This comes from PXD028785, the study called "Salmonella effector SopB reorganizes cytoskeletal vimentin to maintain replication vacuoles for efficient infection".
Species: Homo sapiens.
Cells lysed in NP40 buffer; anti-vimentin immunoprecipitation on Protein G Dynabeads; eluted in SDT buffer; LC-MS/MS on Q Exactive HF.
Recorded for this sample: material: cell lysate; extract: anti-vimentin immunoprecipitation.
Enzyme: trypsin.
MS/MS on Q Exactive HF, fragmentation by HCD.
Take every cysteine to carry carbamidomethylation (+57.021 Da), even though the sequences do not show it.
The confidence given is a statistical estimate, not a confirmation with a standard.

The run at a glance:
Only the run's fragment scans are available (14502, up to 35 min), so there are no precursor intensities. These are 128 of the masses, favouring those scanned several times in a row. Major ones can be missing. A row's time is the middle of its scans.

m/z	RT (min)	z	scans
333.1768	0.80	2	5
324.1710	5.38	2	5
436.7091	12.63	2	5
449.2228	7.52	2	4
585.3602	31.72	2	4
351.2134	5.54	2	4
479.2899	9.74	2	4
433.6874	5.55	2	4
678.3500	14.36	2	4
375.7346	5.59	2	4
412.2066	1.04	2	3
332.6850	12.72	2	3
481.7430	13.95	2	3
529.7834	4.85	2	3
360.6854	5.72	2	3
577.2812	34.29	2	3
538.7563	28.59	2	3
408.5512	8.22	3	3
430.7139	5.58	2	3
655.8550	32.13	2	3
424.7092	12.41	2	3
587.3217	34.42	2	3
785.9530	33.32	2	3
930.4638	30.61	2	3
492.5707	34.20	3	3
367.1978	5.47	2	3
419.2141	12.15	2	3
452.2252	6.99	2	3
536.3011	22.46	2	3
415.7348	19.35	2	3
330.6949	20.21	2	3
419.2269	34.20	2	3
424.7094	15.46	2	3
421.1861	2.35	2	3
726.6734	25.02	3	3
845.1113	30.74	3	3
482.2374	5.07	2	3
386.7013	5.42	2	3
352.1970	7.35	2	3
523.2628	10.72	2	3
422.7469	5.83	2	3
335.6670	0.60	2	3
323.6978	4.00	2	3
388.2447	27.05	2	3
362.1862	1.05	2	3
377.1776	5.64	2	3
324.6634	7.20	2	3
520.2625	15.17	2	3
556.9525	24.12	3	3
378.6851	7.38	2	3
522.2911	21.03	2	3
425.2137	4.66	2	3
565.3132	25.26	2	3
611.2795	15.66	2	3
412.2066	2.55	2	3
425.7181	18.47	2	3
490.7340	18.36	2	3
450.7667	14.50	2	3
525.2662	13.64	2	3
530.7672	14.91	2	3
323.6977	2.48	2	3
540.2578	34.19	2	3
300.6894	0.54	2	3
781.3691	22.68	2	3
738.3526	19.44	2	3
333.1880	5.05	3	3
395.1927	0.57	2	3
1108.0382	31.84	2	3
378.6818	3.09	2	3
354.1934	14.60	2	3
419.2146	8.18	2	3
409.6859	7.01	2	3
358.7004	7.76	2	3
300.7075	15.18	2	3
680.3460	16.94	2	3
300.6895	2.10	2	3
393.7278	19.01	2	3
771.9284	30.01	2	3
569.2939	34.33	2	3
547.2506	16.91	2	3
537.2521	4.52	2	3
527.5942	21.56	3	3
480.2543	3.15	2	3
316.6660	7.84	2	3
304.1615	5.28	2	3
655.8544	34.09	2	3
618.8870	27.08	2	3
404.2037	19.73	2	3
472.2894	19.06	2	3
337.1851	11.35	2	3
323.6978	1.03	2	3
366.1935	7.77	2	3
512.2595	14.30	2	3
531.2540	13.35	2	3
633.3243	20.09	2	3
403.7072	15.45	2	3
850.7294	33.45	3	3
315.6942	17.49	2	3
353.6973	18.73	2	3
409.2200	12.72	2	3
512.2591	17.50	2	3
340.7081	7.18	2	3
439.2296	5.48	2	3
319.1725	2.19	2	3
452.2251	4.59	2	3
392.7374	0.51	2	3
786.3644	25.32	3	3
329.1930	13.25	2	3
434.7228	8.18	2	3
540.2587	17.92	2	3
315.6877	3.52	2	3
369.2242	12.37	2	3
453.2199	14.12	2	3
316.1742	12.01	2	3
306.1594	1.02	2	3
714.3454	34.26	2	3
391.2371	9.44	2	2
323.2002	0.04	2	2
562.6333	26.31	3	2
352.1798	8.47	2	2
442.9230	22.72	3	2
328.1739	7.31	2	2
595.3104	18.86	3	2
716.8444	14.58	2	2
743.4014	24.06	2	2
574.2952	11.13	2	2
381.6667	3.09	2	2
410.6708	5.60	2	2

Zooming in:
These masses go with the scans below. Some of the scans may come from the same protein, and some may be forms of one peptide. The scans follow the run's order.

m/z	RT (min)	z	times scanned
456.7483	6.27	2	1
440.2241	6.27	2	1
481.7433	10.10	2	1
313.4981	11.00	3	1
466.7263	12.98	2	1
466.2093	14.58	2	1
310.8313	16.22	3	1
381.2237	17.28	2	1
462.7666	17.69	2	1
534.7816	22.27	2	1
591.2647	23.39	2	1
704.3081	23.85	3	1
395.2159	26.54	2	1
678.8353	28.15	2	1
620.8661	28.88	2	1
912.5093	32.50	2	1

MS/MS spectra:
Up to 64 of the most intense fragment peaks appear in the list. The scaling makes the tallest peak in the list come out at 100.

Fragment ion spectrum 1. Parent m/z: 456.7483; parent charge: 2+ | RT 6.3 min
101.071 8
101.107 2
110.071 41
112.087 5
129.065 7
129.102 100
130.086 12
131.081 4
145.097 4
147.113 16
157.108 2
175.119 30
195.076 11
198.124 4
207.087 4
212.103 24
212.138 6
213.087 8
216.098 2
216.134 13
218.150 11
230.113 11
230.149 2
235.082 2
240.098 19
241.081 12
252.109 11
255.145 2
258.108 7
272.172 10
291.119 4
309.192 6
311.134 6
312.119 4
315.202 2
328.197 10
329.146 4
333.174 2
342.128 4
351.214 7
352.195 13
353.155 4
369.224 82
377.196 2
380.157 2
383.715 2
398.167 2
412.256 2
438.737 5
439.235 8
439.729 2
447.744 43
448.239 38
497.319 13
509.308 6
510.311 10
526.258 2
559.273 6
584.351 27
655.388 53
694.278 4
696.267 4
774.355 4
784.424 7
Identified fragments:
369.22	y3
655.39	y6
447.74	precursor-H2O^2
448.24	precursor-NH3^2
175.12	y1
584.35	y5
240.10	b2-H2O
497.32	y4
216.13	internal SK
352.20	y3-NH3
241.08	b2-NH3
230.11	a2
328.20	y6^2
272.17	y2
101.07	a1
351.21	y3-H2O
784.42	y7
258.11	b2
311.13	b3-H2O
112.09	immonium R-NH3
329.15	b3
312.12	b3-NH3
198.12	internal SK-H2O
157.11	y1-H2O
255.15	y2-NH3
398.17	b4-H2O
526.26	b5-H2O
101.11	immonium K
383.72	y7-H2O^2
Candidate: QEASKPPR
Conf.: 0.99
Source protein: Mitotic interactor and substrate of PLK1 (MISP, Q8IVT2)

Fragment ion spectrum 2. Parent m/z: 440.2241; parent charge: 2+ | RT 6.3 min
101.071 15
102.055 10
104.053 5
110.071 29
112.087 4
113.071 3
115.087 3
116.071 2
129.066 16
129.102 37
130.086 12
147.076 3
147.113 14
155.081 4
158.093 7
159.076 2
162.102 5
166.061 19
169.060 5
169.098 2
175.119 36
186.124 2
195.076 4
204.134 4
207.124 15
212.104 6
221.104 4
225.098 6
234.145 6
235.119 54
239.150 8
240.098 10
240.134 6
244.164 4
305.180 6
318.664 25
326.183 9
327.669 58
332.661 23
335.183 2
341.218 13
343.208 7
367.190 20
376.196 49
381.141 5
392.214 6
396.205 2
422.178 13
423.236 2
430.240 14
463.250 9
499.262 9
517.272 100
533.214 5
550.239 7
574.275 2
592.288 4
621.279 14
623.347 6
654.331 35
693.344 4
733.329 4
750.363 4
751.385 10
Identified fragments:
517.27	y5
327.67	y6^2
235.12	internal PH
376.20	y7^2
175.12	y1
654.33	y6
110.07	immonium H
318.66	y6-H2O^2
367.19	y7-H2O^2
129.07	b2
207.12	internal PH-CO
101.07	a2
430.24	y4
751.39	y7
499.26	y5-H2O
326.18	y3-NH3
158.09	y1-NH3
343.21	y3
225.10	internal HS
112.09	immonium R-NH3
169.10	internal AP
Candidate: GAPHSSPAR
Conf.: 0.99
Source protein: Mitotic interactor and substrate of PLK1 (MISP, Q8IVT2)

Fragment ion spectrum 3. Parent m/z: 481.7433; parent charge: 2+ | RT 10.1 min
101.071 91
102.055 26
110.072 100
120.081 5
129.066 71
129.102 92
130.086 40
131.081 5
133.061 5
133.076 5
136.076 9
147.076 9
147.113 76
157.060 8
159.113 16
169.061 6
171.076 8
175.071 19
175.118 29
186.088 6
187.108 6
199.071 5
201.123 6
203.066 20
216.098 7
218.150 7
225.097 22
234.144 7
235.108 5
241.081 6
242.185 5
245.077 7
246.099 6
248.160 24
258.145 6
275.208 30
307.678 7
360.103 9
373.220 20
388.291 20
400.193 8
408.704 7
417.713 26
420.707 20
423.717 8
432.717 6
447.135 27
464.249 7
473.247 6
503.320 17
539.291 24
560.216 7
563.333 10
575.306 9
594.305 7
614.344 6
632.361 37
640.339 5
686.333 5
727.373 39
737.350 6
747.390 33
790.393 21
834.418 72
Identified fragments:
129.10	y1-H2O
101.07	a2
147.11	y1
834.42	y7
129.07	b2
130.09	y1-NH3
632.36	y5
747.39	y6
275.21	y2
447.14	internal SDED
417.71	y7^2
102.06	immonium E
203.07	internal SD
388.29	y3
175.07	internal SD-CO
503.32	y4
360.10	internal DED
307.68	y5-H2O^2
245.08	internal DE
408.70	y7-H2O^2
216.10	b3
614.34	y5-H2O
242.19	internal LK
Candidate: GASDEDLKK
Conf.: 0.90
Other candidates: GASDEDIKK 0.05
These differ only by I and L, which have the same mass.
Source protein: DnaJ homolog subfamily B member 12 (DNAJB12, Q9NXW2) (or a close relative)

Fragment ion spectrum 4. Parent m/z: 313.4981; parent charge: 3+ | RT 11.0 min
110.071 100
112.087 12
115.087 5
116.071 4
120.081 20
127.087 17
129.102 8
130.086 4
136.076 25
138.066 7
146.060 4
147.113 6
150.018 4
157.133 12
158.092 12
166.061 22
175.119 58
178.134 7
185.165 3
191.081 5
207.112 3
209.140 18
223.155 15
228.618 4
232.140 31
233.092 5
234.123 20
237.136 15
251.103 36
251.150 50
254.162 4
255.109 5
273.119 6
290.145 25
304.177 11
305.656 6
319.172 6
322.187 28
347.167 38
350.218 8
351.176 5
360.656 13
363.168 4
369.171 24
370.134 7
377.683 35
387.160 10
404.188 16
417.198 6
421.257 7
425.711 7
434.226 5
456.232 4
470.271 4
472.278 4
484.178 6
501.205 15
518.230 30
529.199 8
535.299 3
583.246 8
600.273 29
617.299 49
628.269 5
Identified fragments:
110.07	immonium H
175.12	y1
251.15	internal LH
617.30	y5
251.10	y4-NH3^2
377.68	y6^2
518.23	y4
600.27	y5-NH3
322.19	b3
290.15	y2
369.17	y6-NH3^2
209.14	internal HV-CO
404.19	y3
501.21	y4-NH3
237.14	internal HV
223.16	internal LH-CO
158.09	y1-NH3
112.09	immonium R-NH3
157.13	a2
304.18	b3-H2O
387.16	y3-NH3
350.22	internal LHV
421.26	b4
425.71	y7-NH3^2
273.12	y2-NH3
434.23	y7^2
351.18	internal HVN
535.30	b5
Candidate: ALHVNNDR
Conf.: 0.99
Source protein: Pre-mRNA-processing-splicing factor 8 (PRPF8, Q6P2Q9)

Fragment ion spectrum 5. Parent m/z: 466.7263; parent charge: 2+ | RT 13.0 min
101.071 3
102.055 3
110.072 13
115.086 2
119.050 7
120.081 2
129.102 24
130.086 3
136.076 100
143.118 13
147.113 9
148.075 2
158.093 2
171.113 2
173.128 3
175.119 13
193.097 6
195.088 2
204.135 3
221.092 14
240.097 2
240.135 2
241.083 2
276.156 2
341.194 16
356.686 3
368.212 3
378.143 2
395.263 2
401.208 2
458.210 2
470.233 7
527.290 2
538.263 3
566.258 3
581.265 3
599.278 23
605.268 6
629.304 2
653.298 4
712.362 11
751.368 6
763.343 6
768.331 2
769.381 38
Identified fragments:
136.08	immonium Y
769.38	y7
129.10	y1-H2O
599.28	y5
341.19	y3
221.09	b2
110.07	immonium H
143.12	internal GI-CO
712.36	y6
147.11	y1
470.23	y4
751.37	y7-H2O
193.10	a2
102.06	immonium E
581.27	y5-H2O
356.69	y6^2
204.14	y2
130.09	y1-NH3
768.33	b7-H2O
171.11	internal GI
458.21	precursor-NH3^2
195.09	internal HG
Candidate: YGIEEHGK
Conf.: 0.99
Source protein: Gap junction alpha-1 protein (GJA1, P17302)

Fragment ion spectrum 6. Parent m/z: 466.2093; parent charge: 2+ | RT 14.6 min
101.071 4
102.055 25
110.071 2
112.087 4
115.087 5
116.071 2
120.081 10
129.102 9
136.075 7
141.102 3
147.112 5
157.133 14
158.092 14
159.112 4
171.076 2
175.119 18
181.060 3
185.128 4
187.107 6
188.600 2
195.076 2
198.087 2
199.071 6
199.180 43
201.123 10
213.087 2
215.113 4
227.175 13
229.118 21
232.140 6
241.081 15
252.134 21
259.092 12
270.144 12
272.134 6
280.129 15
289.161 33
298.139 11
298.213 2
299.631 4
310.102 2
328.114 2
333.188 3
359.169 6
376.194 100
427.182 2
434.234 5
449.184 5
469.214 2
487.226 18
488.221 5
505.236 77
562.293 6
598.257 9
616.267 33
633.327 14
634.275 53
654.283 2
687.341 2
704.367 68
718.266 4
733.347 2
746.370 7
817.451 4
Identified fragments:
376.19	y4
505.24	y5
634.28	y6
616.27	y6-H2O
289.16	y3
102.06	immonium E
229.12	internal VE
487.23	y5-H2O
175.12	y1
241.08	internal EE-H2O
280.13	b3-H2O
158.09	y1-NH3
259.09	internal EE
270.14	a3
298.14	b3
201.12	internal VE-CO
199.07	b2
272.13	y3-NH3
187.11	internal SV
232.14	y2
359.17	y4-NH3
215.11	y2-NH3
101.07	immonium Q
159.11	internal SV-CO
112.09	immonium R-NH3
181.06	b2-H2O
171.08	a2
427.18	b4
733.35	y7
188.60	y4^2
Candidate: [Gln->pyro-Glu]-QSVEESGGR
Conf.: 0.99

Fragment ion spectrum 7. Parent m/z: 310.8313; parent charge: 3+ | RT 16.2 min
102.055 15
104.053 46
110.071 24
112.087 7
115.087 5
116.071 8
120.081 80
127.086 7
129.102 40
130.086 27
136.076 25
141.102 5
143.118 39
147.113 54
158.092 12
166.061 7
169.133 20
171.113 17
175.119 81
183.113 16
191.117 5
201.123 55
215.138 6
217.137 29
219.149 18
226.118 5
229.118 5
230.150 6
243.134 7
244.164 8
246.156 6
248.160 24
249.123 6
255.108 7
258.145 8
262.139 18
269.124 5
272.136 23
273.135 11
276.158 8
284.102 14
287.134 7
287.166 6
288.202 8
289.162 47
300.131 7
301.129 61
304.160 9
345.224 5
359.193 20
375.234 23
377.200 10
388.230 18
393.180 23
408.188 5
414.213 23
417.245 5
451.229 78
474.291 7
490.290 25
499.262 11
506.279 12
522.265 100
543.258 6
Identified fragments:
175.12	y1
301.13	b2
289.16	y2
136.08	immonium Y
110.07	immonium H
414.21	b3
388.23	y3
102.06	immonium E
158.09	y1-NH3
273.14	a2
499.26	y4-H2O
112.09	immonium R-NH3
543.26	b4
Candidate: YHIEVNR
Conf.: 0.75

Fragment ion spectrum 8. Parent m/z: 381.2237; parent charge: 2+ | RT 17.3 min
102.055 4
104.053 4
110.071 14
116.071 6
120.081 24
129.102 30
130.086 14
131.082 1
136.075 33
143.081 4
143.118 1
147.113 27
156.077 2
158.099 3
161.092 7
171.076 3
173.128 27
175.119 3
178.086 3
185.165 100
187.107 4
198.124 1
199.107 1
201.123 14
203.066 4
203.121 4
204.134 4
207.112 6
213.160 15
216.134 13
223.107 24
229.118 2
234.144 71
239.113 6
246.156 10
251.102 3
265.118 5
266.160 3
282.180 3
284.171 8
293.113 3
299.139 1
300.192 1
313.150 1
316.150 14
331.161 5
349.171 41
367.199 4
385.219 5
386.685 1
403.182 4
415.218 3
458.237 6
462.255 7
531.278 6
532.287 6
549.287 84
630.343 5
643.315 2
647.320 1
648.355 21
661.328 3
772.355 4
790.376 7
Identified fragments:
185.17	a2
549.29	y5
234.14	y2
349.17	y3
129.10	y1-H2O
147.11	y1
173.13	internal SI-CO
648.36	y6
213.16	b2
130.09	y1-NH3
201.12	internal SI
316.15	internal SID
216.13	y2-H2O
462.26	y4
531.28	y5-H2O
331.16	y3-H2O
630.34	y6-H2O
203.07	internal DS
187.11	internal VS
403.18	internal SIDS
415.22	internal VSID
282.18	b3-H2O
229.12	internal ID
300.19	b3
Candidate: LVSIDSK
Conf.: 0.99
Source protein: Filamin-A (FLNA, P21333) (or a close relative)

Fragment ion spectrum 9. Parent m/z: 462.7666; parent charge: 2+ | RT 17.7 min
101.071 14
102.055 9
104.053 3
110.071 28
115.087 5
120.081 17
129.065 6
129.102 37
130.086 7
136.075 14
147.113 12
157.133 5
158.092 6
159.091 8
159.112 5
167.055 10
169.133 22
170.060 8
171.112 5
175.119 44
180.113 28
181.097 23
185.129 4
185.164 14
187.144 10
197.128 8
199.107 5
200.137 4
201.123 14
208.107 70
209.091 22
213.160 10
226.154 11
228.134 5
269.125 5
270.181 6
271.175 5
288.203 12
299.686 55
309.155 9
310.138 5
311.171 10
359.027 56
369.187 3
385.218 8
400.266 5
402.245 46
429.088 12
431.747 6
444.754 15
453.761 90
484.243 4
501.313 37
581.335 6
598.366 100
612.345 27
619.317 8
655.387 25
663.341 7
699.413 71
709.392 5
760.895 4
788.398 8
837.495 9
Identified fragments:
598.37	y5
453.76	precursor-H2O^2
699.41	y6
208.11	b2-H2O
299.69	y5^2
402.25	y3
175.12	y1
501.31	y4
181.10	internal PT-H2O
169.13	internal PV-CO
209.09	b2-NH3
101.07	a1
288.20	y2
311.17	internal PVN
309.16	b3-H2O
619.32	b6-H2O
385.22	y3-NH3
197.13	internal PV
581.34	y5-NH3
158.09	y1-NH3
199.11	internal PT
228.13	internal NI
171.11	internal PT-CO
310.14	b3-NH3
271.18	y2-NH3
200.14	internal NI-CO
Candidate: QPTPVNIR
Conf.: 0.99
Source protein: Chromatin target of PRMT1 protein (CHTOP, Q9Y3Y2)

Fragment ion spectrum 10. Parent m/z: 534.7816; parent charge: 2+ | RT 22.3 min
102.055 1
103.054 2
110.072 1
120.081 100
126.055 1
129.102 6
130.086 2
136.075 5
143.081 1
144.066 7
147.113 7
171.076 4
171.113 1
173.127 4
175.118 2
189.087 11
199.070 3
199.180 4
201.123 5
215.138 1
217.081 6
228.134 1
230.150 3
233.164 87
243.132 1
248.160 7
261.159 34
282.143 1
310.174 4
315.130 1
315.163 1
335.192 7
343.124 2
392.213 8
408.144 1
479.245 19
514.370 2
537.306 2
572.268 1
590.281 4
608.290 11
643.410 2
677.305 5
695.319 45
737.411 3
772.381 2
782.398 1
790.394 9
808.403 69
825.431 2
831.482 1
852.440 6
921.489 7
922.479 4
Identified fragments:
120.08	immonium F
233.16	a2
808.40	y8
695.32	y7
261.16	b2
479.25	y5
608.29	y6
189.09	internal ST
790.39	y8-H2O
392.21	y4
147.11	y1
335.19	y3
248.16	y2
921.49	y9
129.10	y1-H2O
217.08	internal SE
201.12	internal LS
677.31	y7-H2O
173.13	internal LS-CO
171.08	internal ST-H2O
590.28	y6-H2O
199.07	internal SE-H2O
230.15	y2-H2O
130.09	y1-NH3
102.06	immonium E
Candidate: FLLSESGSTK
Conf.: 0.99
Source protein: Hexokinase HKDC1 (HKDC1, Q2TB90)

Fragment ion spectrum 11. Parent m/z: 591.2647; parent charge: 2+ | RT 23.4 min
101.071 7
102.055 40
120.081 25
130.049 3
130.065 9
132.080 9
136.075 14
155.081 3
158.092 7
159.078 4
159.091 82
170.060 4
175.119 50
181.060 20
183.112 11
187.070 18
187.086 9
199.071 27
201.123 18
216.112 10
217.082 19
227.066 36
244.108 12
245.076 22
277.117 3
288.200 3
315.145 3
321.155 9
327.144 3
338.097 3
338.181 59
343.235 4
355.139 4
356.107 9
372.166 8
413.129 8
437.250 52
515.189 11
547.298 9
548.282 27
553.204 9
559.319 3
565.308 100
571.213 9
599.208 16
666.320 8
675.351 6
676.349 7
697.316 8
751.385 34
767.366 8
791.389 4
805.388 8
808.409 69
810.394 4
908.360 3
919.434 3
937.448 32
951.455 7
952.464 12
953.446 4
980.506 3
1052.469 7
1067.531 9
Identified fragments:
565.31	y4
159.09	immonium W
808.41	y6
338.18	y2
437.25	y3
175.12	y1
102.06	a1
227.07	b2-H2O
751.39	y5
937.45	y7
548.28	y4-NH3
245.08	b2
217.08	a2
187.07	internal EG
599.21	b5-H2O
136.08	immonium Y
244.11	internal GW
216.11	internal GW-CO
547.30	y4-H2O
356.11	b3-H2O
321.16	y2-NH3
372.17	internal GWQ
413.13	b4-H2O
158.09	y1-NH3
101.07	immonium Q
1052.47	y8
791.39	y6-NH3
919.43	y7-H2O
315.15	internal WQ
Candidate: EDEGWQVYR
Conf.: 0.99
Source protein: Mitotic interactor and substrate of PLK1 (MISP, Q8IVT2)

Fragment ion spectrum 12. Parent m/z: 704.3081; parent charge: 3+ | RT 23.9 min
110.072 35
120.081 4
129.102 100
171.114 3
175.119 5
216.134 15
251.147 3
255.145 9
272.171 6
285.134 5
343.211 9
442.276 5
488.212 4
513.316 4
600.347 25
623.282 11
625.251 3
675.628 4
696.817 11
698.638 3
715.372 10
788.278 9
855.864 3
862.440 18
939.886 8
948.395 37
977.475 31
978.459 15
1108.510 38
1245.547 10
Identified fragments:
1108.51	y10
948.40	y17^2
110.07	immonium H
977.48	y9
600.35	y6
862.44	y8
216.13	b2
623.28	y11^2
696.82	y12^2
715.37	y7
1245.55	y11
343.21	y3
255.15	b3-H2O
939.89	y17-NH3^2
272.17	y2
175.12	y1
285.13	internal FH
442.28	y4
120.08	immonium F
513.32	y5
625.25	b11^2
698.64	precursor-NH3^3
171.11	internal AV
Candidate: SKGESDDFHMDFDSAVAPR
Conf.: 0.99
Source protein: DNA topoisomerase 2-alpha (TOP2A, P11388)

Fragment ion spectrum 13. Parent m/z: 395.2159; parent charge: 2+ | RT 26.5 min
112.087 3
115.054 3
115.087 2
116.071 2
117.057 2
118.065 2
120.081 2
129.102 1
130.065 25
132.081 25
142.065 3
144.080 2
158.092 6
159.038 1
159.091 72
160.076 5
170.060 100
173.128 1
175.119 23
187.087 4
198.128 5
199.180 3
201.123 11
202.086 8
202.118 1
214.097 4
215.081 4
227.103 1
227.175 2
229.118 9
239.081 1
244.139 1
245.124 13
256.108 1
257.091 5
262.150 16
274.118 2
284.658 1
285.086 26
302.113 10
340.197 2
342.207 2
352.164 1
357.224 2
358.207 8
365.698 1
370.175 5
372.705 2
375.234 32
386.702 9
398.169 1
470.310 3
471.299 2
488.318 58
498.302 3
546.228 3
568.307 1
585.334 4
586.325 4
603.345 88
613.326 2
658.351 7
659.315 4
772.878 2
Identified fragments:
488.32	y4
375.23	y3
175.12	y1
302.11	b3
386.70	precursor-NH3^2
358.21	y3-NH3
158.09	y1-NH3
112.09	immonium R-NH3
470.31	y4-H2O
357.22	y3-H2O
274.12	a3
471.30	y4-NH3
Candidate: [Acetyl]-MAGLTVR
Conf.: 0.65
Other candidates: PM[Oxidation]GLLSR 0.05
The fragments do not clearly separate these candidates.
Source protein: Cleavage stimulation factor subunit 2 (CSTF2, P33240), if the peptide is right

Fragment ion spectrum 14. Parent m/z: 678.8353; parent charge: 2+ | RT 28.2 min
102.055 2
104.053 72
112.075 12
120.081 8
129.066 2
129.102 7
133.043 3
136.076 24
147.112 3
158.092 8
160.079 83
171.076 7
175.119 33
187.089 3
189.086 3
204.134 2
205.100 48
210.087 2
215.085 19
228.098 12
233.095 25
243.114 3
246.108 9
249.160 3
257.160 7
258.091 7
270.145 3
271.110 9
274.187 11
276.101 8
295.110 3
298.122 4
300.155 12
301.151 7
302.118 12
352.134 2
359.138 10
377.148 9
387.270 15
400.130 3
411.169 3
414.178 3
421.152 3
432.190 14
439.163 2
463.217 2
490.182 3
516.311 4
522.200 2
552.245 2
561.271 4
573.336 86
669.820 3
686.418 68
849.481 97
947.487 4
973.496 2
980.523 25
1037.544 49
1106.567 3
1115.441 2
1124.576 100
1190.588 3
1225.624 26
Identified fragments:
1124.58	y10
849.48	y7
573.34	y5
104.05	immonium M
686.42	y6
1037.54	y9
205.10	a2
175.12	y1
1225.62	y11
980.52	y8
233.10	b2
136.08	immonium Y
215.09	b2-H2O
387.27	y3
302.12	b3-H2O
228.10	internal TSG-H2O
300.16	internal LGE
274.19	y2
359.14	b4-H2O
377.15	b4
246.11	internal TSG
158.09	y1-NH3
276.10	internal SGM
258.09	internal SGM-H2O
257.16	y2-NH3
171.08	internal TS-H2O
516.31	y4
1106.57	y10-H2O
295.11	internal MY
490.18	b5-H2O
189.09	internal TS
463.22	internal YLGE
439.16	internal SGMY
352.13	internal GMY
102.06	immonium E
Candidate: MTSGMYLGEIVR
Conf.: 0.99
Source protein: Hexokinase HKDC1 (HKDC1, Q2TB90)

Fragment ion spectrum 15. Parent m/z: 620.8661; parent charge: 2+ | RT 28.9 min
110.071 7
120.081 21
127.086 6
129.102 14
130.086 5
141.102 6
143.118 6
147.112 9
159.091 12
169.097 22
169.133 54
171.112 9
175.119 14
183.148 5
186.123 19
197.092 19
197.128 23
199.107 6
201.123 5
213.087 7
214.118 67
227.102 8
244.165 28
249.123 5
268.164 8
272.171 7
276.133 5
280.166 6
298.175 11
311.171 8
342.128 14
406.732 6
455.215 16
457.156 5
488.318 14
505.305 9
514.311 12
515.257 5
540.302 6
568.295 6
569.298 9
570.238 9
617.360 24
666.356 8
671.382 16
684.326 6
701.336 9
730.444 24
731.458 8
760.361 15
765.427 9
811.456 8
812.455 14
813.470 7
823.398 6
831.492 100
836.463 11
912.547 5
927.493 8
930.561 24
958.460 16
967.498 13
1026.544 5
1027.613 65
Identified fragments:
831.49	y7
214.12	b2
1027.61	y9
169.13	internal PV-CO
617.36	y5
930.56	y8
730.44	y6
197.13	internal PV
186.12	a2
197.09	b2-NH3
175.12	y1
488.32	y4
514.31	y9^2
298.18	internal PVT
505.31	y9-H2O^2
311.17	b3
540.30	internal PVTLE
280.17	internal PVT-H2O
912.55	y8-H2O
201.12	internal VT
Candidate: VNPVTLETVLR
Conf.: 0.99
Source protein: Unconventional myosin-XIX (MYO19, Q96H55)

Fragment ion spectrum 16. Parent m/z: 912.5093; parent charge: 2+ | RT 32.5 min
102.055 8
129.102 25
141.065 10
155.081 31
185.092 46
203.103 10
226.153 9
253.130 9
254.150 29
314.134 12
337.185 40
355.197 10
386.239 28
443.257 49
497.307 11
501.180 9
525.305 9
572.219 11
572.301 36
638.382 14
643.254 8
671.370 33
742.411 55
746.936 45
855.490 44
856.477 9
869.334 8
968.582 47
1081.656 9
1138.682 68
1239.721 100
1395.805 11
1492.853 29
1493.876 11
Identified fragments:
1239.72	y13
1138.68	y12
742.41	y8
443.26	y5
968.58	y10
185.09	b2-H2O
746.94	y16^2
855.49	y9
572.30	y6
671.37	y7
155.08	internal PG
254.15	internal PGV
1492.85	y16
386.24	y4
129.10	y1-H2O
314.13	b3-H2O
1395.81	y15
355.20	internal PGVT
203.10	b2
1081.66	y11
102.06	immonium E
Candidate: TTEPGVTGLLLAVEGPAAK
Conf.: 0.99
Source protein: Protein RRP5 homolog (PDCD11, Q14690)

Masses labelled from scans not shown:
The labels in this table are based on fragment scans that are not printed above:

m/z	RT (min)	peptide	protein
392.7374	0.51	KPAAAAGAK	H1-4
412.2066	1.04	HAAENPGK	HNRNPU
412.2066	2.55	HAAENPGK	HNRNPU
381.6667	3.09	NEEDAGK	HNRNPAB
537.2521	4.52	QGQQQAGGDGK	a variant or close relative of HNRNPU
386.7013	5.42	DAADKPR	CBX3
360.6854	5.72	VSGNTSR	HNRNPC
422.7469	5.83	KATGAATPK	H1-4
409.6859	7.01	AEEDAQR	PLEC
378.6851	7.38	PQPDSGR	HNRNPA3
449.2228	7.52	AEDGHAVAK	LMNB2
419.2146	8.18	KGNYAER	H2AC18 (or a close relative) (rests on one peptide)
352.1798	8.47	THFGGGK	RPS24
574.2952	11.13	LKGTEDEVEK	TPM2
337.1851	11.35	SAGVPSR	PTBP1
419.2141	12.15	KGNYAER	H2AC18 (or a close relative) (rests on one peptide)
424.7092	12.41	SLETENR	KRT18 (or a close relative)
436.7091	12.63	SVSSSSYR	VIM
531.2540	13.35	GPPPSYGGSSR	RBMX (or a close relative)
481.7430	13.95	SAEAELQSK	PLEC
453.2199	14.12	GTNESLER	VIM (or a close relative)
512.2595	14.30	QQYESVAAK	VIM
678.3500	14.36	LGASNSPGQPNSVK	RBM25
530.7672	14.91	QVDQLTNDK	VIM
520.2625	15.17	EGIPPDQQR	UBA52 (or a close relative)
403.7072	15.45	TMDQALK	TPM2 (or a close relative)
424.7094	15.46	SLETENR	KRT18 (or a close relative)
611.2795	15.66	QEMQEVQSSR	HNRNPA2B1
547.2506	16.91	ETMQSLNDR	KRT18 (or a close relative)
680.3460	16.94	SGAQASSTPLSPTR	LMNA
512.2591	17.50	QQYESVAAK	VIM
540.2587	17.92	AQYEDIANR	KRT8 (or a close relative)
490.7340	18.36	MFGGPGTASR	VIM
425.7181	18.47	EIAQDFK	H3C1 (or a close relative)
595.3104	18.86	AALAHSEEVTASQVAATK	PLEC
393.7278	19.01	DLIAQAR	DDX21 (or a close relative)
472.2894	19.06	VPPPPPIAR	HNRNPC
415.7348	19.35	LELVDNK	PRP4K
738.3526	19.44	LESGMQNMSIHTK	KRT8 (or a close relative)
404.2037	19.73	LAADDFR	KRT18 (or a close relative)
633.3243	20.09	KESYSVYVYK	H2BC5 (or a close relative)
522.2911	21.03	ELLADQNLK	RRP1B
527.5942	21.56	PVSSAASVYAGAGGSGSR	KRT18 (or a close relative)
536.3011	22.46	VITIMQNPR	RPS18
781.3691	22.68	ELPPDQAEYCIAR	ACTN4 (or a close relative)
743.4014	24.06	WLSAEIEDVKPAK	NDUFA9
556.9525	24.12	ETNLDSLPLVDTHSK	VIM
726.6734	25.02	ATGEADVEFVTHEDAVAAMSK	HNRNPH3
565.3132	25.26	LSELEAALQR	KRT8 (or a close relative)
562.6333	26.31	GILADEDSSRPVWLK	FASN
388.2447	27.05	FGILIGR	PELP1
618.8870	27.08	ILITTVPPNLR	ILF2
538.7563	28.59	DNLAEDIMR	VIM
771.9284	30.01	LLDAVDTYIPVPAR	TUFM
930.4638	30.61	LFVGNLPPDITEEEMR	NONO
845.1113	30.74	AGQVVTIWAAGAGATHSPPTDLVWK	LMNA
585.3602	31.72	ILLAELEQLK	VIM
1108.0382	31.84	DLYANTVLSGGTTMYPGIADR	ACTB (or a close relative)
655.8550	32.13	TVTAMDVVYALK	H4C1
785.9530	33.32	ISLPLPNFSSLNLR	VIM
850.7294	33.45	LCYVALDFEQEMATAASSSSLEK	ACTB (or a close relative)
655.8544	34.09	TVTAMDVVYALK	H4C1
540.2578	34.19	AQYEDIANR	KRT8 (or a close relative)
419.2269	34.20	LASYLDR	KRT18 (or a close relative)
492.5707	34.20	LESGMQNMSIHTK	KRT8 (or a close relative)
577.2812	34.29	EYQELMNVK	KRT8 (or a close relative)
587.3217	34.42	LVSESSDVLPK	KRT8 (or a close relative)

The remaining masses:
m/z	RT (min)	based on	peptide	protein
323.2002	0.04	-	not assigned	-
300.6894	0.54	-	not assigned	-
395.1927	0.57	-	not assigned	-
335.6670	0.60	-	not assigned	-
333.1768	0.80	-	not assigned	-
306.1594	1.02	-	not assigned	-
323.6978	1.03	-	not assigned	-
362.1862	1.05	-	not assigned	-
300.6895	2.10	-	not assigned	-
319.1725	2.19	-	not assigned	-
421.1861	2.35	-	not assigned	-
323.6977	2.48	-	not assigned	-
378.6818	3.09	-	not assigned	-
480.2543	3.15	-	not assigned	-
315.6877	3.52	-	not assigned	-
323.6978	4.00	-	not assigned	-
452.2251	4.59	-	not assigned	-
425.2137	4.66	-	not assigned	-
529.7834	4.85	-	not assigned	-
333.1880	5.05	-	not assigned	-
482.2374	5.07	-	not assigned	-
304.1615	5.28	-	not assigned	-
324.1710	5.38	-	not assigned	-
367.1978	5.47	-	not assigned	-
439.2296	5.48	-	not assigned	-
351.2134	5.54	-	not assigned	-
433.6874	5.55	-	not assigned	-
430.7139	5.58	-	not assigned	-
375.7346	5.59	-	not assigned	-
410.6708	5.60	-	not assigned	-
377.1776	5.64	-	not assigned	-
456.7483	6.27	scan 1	QEASKPPR	MISP
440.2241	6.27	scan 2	GAPHSSPAR	MISP
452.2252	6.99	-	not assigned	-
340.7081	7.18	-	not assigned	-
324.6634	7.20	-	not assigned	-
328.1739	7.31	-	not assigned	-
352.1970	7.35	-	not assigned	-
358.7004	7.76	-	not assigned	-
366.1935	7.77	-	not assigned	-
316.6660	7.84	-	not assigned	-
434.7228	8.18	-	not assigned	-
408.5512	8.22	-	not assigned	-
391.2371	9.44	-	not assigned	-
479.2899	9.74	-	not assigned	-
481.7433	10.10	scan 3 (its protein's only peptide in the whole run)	GASDEDLKK	DNAJB12 (or a close relative) (rests on one peptide)
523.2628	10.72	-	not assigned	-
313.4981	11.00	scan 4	ALHVNNDR	PRPF8
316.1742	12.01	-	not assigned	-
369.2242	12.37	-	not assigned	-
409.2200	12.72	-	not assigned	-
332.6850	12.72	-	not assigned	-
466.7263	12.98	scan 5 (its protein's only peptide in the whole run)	YGIEEHGK	GJA1 (rests on one peptide)
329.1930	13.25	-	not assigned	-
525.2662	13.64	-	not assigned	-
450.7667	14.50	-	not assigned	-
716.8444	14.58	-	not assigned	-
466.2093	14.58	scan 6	[Gln->pyro-Glu]-QSVEESGGR	-
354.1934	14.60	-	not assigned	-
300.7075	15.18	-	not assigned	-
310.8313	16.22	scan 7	YHIEVNR (uncertain)	-
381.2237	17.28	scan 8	LVSIDSK	FLNA (or a close relative)
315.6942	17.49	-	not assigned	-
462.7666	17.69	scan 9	QPTPVNIR	CHTOP
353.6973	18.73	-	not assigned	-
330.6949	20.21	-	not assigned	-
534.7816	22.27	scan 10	FLLSESGSTK	HKDC1
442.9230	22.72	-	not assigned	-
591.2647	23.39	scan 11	EDEGWQVYR	MISP
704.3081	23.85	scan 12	SKGESDDFHMDFDSAVAPR	TOP2A
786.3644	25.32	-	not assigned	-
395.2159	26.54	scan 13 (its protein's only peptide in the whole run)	[Acetyl]-MAGLTVR (uncertain)	CSTF2, if the peptide is right (rests on one peptide)
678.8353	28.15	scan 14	MTSGMYLGEIVR	HKDC1
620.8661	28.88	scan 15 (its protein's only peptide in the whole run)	VNPVTLETVLR	MYO19 (rests on one peptide)
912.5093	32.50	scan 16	TTEPGVTGLLLAVEGPAAK	PDCD11
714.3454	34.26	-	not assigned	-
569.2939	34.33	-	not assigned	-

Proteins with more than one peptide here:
- Scans 1, 2 and 11: 3 peptides of Mitotic interactor and substrate of PLK1 (MISP, Q8IVT2). These scans cover residues 88-96, 209-217 and 482-489 of its 679 residues.
- Scans 10 and 14: 2 peptides of Hexokinase HKDC1 (HKDC1, Q2TB90). These scans cover residues 442-451 and 743-754 of its 917 residues.